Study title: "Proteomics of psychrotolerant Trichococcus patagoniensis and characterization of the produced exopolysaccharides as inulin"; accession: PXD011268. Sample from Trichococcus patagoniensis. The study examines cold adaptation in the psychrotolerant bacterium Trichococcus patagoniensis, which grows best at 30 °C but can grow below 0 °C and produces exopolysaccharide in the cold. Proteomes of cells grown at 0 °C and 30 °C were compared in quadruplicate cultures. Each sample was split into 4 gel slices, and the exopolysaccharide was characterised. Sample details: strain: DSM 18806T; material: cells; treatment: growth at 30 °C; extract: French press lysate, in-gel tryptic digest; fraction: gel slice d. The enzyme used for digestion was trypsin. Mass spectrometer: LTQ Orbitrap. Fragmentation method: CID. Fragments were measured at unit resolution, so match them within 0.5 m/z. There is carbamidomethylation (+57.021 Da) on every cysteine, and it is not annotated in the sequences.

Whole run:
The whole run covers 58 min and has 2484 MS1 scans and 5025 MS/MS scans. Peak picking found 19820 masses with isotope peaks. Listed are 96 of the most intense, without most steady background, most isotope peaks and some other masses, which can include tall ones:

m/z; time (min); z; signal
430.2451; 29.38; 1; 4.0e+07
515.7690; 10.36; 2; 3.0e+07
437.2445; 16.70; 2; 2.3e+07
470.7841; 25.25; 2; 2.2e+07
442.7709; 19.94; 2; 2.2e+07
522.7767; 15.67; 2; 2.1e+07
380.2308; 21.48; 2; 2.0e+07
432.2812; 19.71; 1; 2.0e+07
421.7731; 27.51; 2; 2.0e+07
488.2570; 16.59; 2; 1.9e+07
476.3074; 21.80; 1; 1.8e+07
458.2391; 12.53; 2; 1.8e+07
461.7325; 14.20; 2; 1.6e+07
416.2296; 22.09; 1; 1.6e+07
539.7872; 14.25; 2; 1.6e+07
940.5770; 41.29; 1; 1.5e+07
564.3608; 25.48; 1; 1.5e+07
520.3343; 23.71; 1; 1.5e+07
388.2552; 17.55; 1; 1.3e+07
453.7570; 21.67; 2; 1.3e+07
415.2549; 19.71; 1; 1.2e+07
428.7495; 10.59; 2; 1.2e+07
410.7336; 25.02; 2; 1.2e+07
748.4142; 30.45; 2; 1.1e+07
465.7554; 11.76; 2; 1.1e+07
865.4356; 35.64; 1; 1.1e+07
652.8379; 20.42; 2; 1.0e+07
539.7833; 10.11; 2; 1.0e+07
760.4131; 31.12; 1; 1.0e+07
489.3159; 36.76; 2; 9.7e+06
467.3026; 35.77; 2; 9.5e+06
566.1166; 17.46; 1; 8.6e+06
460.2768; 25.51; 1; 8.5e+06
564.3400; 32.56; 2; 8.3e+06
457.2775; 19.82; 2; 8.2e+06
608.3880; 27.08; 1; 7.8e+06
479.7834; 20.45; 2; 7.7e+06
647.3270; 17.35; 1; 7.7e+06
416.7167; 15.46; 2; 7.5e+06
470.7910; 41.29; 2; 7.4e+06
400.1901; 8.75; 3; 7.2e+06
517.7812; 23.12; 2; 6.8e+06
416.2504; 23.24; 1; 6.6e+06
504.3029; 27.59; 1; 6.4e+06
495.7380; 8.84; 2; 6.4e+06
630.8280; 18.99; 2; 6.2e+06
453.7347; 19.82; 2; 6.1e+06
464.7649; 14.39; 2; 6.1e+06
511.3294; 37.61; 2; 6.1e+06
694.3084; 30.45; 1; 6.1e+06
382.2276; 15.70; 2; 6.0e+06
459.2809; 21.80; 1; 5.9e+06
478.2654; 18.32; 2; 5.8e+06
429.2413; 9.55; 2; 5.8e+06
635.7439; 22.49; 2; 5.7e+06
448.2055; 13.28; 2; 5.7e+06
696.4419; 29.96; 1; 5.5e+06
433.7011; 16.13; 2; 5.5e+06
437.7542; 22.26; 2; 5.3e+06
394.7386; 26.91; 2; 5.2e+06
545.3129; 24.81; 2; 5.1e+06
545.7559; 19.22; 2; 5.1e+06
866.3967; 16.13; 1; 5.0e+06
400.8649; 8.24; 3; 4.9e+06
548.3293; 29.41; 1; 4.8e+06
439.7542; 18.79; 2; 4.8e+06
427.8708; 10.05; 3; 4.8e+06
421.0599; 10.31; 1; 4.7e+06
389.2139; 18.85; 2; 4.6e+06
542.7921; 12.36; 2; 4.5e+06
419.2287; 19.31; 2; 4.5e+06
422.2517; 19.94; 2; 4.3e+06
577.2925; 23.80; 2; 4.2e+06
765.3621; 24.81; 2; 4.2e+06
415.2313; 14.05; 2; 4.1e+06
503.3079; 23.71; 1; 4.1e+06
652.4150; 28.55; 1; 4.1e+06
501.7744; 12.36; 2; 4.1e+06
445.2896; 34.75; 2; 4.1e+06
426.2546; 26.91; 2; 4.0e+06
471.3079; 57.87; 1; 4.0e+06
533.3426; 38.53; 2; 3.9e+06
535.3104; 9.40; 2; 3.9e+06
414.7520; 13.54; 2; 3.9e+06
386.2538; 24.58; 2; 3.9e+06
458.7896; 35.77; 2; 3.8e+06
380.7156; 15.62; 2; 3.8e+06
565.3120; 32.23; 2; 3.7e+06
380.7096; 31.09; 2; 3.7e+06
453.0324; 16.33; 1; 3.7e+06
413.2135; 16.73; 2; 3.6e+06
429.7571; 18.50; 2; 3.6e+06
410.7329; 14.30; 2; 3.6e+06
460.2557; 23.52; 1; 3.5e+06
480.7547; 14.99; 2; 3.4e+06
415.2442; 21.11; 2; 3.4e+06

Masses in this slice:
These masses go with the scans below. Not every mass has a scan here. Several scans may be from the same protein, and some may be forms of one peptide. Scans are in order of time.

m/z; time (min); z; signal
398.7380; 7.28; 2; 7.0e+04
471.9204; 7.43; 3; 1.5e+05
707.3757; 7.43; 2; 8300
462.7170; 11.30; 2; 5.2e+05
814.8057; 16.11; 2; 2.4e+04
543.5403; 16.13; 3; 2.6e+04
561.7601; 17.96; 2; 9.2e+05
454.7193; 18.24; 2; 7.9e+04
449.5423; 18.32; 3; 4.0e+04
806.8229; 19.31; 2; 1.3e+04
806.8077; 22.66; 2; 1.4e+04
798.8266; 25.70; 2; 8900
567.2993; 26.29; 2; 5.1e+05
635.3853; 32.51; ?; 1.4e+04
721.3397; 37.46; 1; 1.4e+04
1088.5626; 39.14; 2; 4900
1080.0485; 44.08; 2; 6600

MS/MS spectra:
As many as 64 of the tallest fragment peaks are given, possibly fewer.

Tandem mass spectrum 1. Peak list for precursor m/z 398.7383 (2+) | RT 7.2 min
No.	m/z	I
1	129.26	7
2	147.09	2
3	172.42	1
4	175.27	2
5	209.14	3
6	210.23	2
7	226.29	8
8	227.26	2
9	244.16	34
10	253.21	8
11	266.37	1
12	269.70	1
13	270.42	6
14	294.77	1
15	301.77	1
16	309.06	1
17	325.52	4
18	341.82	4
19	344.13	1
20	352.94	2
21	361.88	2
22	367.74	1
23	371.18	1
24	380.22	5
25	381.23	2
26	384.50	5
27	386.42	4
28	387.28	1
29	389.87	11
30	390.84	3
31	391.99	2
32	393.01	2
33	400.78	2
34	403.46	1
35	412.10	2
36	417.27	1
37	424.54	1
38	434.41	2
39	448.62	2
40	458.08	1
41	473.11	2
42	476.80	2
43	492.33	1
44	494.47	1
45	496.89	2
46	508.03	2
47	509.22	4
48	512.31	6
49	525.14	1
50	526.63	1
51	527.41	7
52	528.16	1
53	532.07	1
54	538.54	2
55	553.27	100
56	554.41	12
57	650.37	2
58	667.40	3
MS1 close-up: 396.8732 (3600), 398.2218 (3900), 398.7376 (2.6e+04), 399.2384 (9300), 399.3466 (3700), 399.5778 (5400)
Candidates: {"LRPGEPK": 0.99}
Fragment assignments: 147.09 y1 | 244.16 y2 | 527.41 y5 | 553.27 b5 | 226.29 y2-H2O | 509.22 y5-H2O | 253.21 b2-NH3 | 389.87 prec-H2O²⁺ | 554.41 b5+i

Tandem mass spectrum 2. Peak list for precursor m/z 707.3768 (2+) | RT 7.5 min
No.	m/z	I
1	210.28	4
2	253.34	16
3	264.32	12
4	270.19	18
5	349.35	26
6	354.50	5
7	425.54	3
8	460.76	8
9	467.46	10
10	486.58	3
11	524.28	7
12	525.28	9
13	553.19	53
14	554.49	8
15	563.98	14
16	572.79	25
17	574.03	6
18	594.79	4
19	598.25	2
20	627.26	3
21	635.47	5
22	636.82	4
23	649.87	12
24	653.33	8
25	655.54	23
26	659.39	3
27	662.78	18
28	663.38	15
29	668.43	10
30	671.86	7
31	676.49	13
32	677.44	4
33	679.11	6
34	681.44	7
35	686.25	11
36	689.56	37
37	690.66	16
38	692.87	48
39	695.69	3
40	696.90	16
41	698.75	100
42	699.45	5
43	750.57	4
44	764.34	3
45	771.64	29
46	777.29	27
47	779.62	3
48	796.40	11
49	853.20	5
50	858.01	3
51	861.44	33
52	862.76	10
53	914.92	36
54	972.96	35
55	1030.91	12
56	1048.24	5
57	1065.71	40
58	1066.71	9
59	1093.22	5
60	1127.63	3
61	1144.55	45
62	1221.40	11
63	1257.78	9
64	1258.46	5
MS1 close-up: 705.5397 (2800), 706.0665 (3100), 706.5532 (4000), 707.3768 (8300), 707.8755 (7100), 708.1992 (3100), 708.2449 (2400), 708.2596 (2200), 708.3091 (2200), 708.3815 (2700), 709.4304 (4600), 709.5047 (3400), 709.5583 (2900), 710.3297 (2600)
Compared with scan 1, the neutral mass is about 617.28 Da heavier. The peaks in common include scan 1's b5. Moved by the same mass: that scan's y1 to 764.34 (y7 here), y2 to 861.44 (y8 here), y5 to 1144.55 (y11 here).
Candidates: {"LRPGEPKTADSSR": 0.90}
Fragment assignments: 764.34 y7 | 861.44 y8 | 1144.55 y11 | 572.79 y11²⁺ | 270.19 b2 | 553.19 b5 | 1065.71 b10 | 1127.63 y11-NH3 | 563.98 y11-H2O²⁺ | 253.34 b2-NH3 | 525.28 a5 | 349.35 y3 or b3-H2O | 698.75 prec-H2O²⁺ | 1066.71 b10+i

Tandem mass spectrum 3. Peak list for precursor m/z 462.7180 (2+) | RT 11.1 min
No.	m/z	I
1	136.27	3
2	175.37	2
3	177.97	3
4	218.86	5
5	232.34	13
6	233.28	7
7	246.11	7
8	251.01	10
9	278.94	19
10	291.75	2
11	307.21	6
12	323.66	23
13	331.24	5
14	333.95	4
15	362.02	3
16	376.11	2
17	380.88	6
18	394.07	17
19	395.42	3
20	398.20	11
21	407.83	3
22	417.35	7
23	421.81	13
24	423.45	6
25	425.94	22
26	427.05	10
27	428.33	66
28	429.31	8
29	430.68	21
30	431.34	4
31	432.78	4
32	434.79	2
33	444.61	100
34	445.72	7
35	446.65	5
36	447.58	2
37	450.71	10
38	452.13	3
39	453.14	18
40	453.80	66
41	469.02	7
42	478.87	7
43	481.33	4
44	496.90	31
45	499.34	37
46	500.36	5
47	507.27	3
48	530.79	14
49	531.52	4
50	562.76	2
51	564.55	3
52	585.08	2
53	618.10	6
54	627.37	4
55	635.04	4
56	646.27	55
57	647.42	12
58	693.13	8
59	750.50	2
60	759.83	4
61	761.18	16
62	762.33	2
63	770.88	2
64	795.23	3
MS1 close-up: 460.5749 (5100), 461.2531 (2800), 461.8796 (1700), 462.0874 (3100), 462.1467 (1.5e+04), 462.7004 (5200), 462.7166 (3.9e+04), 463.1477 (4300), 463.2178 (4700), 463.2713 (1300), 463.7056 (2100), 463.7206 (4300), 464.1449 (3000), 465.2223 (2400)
Candidates: {"YDM(+15.99)APVGR": 0.99}
Fragment assignments: 331.24 y3 | 428.33 y4 | 499.34 y5 | 646.27 y6 | 323.66 y6²⁺ | 761.18 y7 | 278.94 b2 | 425.94 b3 | 496.90 b4 | 693.13 b6 | 251.01 a2 | 398.20 a3 | 453.80 prec-H2O²⁺ | 429.31 y4+i | 500.36 y5+i | 647.42 y6+i | 762.33 y7+i

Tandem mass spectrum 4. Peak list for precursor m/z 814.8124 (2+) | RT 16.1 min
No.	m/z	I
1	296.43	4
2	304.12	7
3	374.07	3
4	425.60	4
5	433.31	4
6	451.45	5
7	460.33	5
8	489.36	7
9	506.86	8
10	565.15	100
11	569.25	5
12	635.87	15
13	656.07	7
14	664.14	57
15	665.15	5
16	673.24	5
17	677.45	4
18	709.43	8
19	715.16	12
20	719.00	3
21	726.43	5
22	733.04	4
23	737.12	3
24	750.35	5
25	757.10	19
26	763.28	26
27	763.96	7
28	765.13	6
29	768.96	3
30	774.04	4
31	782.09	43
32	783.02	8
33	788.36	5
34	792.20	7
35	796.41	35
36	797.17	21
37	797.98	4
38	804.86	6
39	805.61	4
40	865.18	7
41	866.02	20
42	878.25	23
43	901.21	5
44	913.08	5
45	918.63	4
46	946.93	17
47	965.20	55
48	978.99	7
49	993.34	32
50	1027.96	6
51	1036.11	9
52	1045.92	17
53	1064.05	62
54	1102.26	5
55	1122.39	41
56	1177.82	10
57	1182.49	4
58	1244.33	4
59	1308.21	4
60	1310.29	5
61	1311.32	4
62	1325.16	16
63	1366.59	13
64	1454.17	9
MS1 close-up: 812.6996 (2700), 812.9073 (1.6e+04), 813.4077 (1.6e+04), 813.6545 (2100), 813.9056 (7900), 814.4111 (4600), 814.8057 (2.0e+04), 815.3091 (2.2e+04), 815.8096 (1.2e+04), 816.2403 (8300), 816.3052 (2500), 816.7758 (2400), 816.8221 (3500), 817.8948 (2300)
Candidates: {"DM(+15.99)DEEDDVVNM(+15.99)ER": 0.99}
Fragment assignments: 304.12 y2 | 565.15 y4 | 664.14 y5 | 763.28 y6 | 878.25 y7 | 993.34 y8 | 1122.39 y9 | 1366.59 y11 | 757.10 y12²⁺ | 506.86 b4 | 635.87 b5 | 866.02 b7 | 965.20 b8 | 1064.05 b9 | 1325.16 b11 | 1454.17 b12 | 733.04 b6-H2O | 1308.21 b11-NH3 | 665.15 y5+i

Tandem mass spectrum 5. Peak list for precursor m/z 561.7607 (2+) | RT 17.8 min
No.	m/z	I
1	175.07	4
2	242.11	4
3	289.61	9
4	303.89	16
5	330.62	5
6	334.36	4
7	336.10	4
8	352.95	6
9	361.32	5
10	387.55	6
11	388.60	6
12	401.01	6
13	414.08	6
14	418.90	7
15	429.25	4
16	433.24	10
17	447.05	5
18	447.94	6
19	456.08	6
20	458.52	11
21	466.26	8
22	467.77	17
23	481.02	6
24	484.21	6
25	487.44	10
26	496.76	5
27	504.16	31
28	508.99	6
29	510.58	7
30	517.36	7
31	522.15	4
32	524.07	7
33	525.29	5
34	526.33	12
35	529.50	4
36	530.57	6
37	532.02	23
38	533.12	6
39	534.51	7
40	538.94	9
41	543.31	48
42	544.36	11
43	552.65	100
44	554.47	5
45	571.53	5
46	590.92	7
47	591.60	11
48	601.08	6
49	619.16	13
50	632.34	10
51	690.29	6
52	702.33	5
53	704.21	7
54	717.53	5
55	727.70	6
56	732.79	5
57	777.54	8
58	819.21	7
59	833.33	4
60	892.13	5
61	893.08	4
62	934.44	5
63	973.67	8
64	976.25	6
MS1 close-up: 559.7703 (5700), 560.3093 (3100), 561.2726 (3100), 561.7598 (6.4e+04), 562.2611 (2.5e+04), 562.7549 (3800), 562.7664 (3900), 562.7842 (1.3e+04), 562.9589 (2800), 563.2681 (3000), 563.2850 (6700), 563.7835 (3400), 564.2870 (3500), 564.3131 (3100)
Candidates: {"GMTELSAEER": 0.99}
Fragment assignments: 175.07 y1 | 303.89 y2 | 433.24 y3 | 504.16 y4 | 704.21 y6 | 833.33 y7 | 934.44 y8 | 467.77 y8²⁺ | 418.90 b4 | 532.02 b5 | 619.16 b6 | 690.29 b7 | 819.21 b8 | 458.52 y8-H2O²⁺ | 401.01 b4-H2O | 601.08 b6-H2O | 552.65 prec-H2O²⁺

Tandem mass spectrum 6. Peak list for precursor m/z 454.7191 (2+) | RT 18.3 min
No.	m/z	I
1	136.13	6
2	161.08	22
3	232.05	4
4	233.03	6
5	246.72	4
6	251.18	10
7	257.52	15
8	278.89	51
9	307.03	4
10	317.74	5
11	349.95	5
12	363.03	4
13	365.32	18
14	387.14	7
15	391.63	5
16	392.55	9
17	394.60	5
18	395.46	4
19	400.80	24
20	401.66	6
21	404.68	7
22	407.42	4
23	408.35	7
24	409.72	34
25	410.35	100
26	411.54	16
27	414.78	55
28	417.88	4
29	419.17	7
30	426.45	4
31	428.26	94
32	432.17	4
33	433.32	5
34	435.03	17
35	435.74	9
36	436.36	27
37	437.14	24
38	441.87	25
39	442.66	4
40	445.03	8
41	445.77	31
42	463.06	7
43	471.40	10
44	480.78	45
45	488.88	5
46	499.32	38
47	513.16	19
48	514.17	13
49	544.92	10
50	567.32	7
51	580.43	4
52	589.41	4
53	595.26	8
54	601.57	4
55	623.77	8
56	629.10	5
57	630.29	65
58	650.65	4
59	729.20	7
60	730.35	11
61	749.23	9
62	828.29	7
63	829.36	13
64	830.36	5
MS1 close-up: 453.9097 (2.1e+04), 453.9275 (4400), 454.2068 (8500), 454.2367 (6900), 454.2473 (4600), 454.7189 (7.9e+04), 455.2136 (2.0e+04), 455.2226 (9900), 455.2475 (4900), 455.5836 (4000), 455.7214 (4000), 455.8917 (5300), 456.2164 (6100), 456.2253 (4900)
Compared with scan 3, the neutral mass is about 16.00 Da lighter. Shared peaks include scan 3's b2, y4 and y5. Shifted by that mass: scan 3's b3 to 410.35, y6 to 630.29.
Candidates: {"YDMAPVGR": 0.95}
Fragment assignments: 232.05 y2 | 428.26 y4 | 499.32 y5 | 630.29 y6 | 278.89 b2 | 410.35 b3 | 463.06 b4-H2O | 251.18 a2 | 445.77 prec-H2O²⁺ | 411.54 b3+i

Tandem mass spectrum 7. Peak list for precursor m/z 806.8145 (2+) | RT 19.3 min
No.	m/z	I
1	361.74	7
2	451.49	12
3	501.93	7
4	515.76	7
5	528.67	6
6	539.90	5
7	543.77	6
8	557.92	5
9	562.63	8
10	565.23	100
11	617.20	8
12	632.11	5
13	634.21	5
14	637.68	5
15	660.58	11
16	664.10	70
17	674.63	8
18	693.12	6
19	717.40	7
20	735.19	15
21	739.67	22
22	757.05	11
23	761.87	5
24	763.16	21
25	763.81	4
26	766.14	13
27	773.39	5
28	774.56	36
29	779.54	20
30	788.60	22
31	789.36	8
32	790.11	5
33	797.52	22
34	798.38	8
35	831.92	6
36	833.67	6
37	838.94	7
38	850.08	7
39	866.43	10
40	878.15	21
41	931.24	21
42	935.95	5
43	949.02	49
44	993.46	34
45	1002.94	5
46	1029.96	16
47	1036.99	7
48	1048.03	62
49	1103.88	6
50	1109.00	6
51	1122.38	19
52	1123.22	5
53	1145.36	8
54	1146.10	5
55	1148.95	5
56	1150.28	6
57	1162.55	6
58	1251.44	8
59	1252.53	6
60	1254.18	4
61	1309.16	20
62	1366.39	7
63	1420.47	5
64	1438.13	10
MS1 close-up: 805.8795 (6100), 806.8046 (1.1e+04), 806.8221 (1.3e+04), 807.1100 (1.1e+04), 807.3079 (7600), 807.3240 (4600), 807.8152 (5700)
Compared with scan 4, this peptide measures about 16.00 Da lighter. The peaks in common include scan 4's y4, y5, y6, y7, y8, y9 and y11. Moved by the same mass: scan 4's b7 to 850.08, b8 to 949.02, b9 to 1048.03, b11 to 1309.16, b12 to 1438.13.
Candidates: {"DMDEEDDVVNM(+15.99)ER": 0.99}
Fragment assignments: 565.23 y4 | 664.10 y5 | 763.16 y6 | 878.15 y7 | 993.46 y8 | 1122.38 y9 | 1251.44 y10 | 1366.39 y11 | 361.74 b3 | 735.19 b6 | 850.08 b7 | 949.02 b8 | 1048.03 b9 | 1309.16 b11 | 1438.13 b12 | 831.92 b7-H2O | 931.24 b8-H2O | 797.52 prec-H2O²⁺ | 1123.22 y9+i | 1252.53 y10+i

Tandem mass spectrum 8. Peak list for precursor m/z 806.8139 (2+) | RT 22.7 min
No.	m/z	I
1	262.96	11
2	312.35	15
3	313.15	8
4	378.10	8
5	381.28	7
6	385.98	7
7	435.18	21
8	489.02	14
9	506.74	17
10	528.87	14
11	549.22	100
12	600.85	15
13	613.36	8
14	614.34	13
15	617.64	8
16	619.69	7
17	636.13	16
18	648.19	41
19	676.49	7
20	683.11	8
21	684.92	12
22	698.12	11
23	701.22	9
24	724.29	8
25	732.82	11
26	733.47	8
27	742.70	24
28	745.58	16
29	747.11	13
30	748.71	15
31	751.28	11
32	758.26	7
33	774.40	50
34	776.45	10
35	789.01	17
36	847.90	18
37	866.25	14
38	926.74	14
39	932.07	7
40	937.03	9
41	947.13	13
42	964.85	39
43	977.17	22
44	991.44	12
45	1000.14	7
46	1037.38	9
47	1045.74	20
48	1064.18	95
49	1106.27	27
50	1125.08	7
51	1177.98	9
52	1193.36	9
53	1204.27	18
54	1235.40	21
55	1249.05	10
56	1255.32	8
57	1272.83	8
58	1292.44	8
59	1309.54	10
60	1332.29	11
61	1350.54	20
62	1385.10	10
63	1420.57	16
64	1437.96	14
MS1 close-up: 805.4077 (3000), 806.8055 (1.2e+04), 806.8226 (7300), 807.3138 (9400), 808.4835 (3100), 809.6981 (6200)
Relative to scan 4, this peptide measures about 16.00 Da lighter. Shared peaks include that scan's b5, b7, b8 and b9. Moved by the same mass: scan 4's b11 to 1309.54, y4 to 549.22, y5 to 648.19, y6 to 747.11, y8 to 977.17.
Candidates: {"DM(+15.99)DEEDDVVNMER": 0.99}
Fragment assignments: 435.18 y3 | 549.22 y4 | 648.19 y5 | 747.11 y6 | 977.17 y8 | 1106.27 y9 | 1235.40 y10 | 1350.54 y11 | 262.96 b2 | 378.10 b3 | 636.13 b5 | 751.28 b6 | 866.25 b7 | 964.85 b8 | 1064.18 b9 | 1309.54 b11 | 489.02 b4-H2O | 947.13 b8-H2O | 1292.44 b11-NH3

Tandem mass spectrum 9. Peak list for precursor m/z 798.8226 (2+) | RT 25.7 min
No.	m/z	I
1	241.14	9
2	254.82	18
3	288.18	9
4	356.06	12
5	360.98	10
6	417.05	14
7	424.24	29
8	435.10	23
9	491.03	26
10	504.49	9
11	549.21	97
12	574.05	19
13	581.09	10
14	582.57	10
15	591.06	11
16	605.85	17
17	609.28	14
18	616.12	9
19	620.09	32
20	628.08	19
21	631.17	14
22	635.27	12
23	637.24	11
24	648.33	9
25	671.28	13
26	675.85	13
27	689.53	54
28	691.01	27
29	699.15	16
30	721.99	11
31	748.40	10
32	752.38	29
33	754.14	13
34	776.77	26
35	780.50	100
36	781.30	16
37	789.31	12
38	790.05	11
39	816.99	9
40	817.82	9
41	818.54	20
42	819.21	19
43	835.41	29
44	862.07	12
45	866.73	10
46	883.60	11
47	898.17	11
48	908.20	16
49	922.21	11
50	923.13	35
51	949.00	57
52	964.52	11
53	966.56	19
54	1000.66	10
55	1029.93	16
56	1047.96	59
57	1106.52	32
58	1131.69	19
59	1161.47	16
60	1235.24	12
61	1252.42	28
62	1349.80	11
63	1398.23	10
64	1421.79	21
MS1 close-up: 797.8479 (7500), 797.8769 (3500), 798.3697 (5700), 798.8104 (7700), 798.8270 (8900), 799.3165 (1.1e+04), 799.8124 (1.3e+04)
Against scan 8, the neutral mass is about 15.98 Da lighter. Recurring here: scan 8's y3, y4, y5, y9 and y10. Moved by the same mass: scan 8's b5 to 620.09, b8 to 949.00.
Candidates: {"DMDEEDDVVNMER": 0.90}
Fragment assignments: 435.10 y3 | 549.21 y4 | 648.33 y5 | 1106.52 y9 | 1235.24 y10 | 675.85 y11²⁺ | 491.03 b4 | 620.09 b5 | 949.00 b8 | 417.05 y3-H2O | 631.17 y5-NH3 | 790.05 prec-H2O²⁺

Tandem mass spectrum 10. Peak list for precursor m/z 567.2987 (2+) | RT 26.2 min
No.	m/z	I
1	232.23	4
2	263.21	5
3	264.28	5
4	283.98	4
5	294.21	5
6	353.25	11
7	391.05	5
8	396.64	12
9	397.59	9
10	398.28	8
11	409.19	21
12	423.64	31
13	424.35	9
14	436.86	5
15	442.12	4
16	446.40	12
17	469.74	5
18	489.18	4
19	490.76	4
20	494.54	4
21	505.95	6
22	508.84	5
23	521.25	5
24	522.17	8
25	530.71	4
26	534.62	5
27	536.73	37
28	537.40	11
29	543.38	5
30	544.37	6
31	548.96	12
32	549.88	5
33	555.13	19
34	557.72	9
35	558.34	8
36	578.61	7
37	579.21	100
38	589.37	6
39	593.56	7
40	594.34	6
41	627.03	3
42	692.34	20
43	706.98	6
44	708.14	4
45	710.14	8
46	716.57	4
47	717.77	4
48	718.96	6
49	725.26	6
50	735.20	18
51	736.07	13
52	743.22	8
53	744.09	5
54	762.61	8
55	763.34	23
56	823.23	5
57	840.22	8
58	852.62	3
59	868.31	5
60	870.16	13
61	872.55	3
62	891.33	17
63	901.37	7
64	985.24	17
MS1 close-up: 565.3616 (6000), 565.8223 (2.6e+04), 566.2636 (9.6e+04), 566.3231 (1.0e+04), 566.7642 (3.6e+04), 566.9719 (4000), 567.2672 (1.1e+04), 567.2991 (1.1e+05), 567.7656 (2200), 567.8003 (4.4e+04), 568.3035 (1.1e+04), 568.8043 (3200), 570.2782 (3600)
Candidates: {"ELQALGLDM(+15.99)K": 0.99}
Fragment assignments: 294.21 y2 | 409.19 y3 | 522.17 y4 | 579.21 y5 | 692.34 y6 | 763.34 y7 | 891.33 y8 | 446.40 y8²⁺ | 442.12 b4 | 555.13 b5 | 725.26 b7 | 840.22 b8 | 391.05 y3-H2O | 353.25 b3-H2O | 424.35 b4-H2O | 558.34 prec-H2O²⁺

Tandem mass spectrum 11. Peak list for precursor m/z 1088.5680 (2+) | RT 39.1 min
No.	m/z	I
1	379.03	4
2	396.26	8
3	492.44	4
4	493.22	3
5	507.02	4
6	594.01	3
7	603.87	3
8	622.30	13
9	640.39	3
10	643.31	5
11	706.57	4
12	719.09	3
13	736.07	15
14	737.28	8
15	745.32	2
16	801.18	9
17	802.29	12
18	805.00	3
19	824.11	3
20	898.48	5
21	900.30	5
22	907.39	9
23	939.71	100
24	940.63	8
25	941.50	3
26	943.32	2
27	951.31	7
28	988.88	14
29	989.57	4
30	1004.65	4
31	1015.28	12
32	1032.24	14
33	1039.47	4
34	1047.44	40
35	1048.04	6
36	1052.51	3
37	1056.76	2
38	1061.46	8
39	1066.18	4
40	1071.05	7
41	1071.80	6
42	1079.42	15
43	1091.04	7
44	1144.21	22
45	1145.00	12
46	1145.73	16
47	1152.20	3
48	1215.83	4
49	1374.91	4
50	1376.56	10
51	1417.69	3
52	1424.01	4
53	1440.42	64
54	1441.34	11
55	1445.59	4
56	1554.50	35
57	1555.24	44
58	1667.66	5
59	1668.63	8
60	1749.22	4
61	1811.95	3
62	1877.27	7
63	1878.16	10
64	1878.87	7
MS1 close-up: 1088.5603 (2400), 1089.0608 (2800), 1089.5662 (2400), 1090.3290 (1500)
Candidates: {"QAVPLINPQAPFVGTGM(+15.99)EYK": 0.99}
Fragment assignments: 643.31 y5 | 801.18 y7 | 900.30 y8 | 1047.44 y9 | 1144.21 y10 | 1440.42 y13 | 1554.50 y14 | 1667.66 y15 | 939.71 y17²⁺ | 988.88 y18²⁺ | 396.26 b4 | 622.30 b6 | 736.07 b7 | 1032.24 b10 | 379.03 b4-NH3 | 719.09 b7-NH3 | 943.32 b9-H2O | 1015.28 b10-NH3 or y19-H2O²⁺ | 1079.42 prec-H2O²⁺ | 1441.34 y13+i

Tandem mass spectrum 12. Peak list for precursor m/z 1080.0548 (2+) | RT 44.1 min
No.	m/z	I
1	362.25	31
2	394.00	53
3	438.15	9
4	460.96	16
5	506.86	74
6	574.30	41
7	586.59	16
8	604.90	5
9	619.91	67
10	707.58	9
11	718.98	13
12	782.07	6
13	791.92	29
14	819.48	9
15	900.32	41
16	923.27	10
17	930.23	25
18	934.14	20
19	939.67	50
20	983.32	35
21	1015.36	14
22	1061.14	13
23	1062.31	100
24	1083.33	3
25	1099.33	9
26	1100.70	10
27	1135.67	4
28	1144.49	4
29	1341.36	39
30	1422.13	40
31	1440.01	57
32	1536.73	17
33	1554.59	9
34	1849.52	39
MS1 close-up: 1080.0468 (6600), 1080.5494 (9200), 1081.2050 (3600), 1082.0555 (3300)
Compared with scan 11, the neutral mass is about 17.03 Da lighter. Shared peaks include that scan's y8, y10, y14 and y17²⁺. Shifted by that mass: that scan's b7 to 718.98, b10 to 1015.36.
Candidates: {"(-17.03)-QAVPLINPQAPFVGTGM(+15.99)EYK": 0.90}
Fragment assignments: 900.32 y8 | 1144.49 y10 | 1554.59 y14 | 939.67 y17²⁺ | 718.98 b7 | 1015.36 b10 | 1849.52 b18 | 1536.73 y14-H2O | 930.23 y17-H2O²⁺

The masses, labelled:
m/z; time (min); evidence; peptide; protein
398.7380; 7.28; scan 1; LRPGEPK; rpoB
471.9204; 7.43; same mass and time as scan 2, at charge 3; LRPGEPKTADSSR; rpoB
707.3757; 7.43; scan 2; LRPGEPKTADSSR; rpoB
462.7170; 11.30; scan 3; YDM(+15.99)APVGR; rpoB
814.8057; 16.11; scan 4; DM(+15.99)DEEDDVVNM(+15.99)ER; rpoB
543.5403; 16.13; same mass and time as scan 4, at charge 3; DM(+15.99)DEEDDVVNM(+15.99)ER; rpoB
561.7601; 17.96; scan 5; GMTELSAEER; rpoB
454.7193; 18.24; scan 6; YDMAPVGR; rpoB
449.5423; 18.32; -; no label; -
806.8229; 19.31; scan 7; DMDEEDDVVNM(+15.99)ER; rpoB
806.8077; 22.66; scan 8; DM(+15.99)DEEDDVVNMER; rpoB
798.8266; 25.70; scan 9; DMDEEDDVVNMER; rpoB
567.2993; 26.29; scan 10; ELQALGLDM(+15.99)K; rpoB
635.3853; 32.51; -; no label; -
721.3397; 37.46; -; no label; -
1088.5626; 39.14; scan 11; QAVPLINPQAPFVGTGM(+15.99)EYK; rpoB
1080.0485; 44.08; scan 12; (-17.03)-QAVPLINPQAPFVGTGM(+15.99)EYK; rpoB

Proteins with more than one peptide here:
- Scans 1, 2, 3, 4, 5, 6, 7, 8, 9, 10, 11 and 12: 7 peptides of DNA-directed RNA polymerase subunit beta (rpoB, A0A2T5IJE2). These scans cover residues 245-257, 270-277, 650-669, 846-855, 1130-1139 and 1152-1164 of its 1175 residues.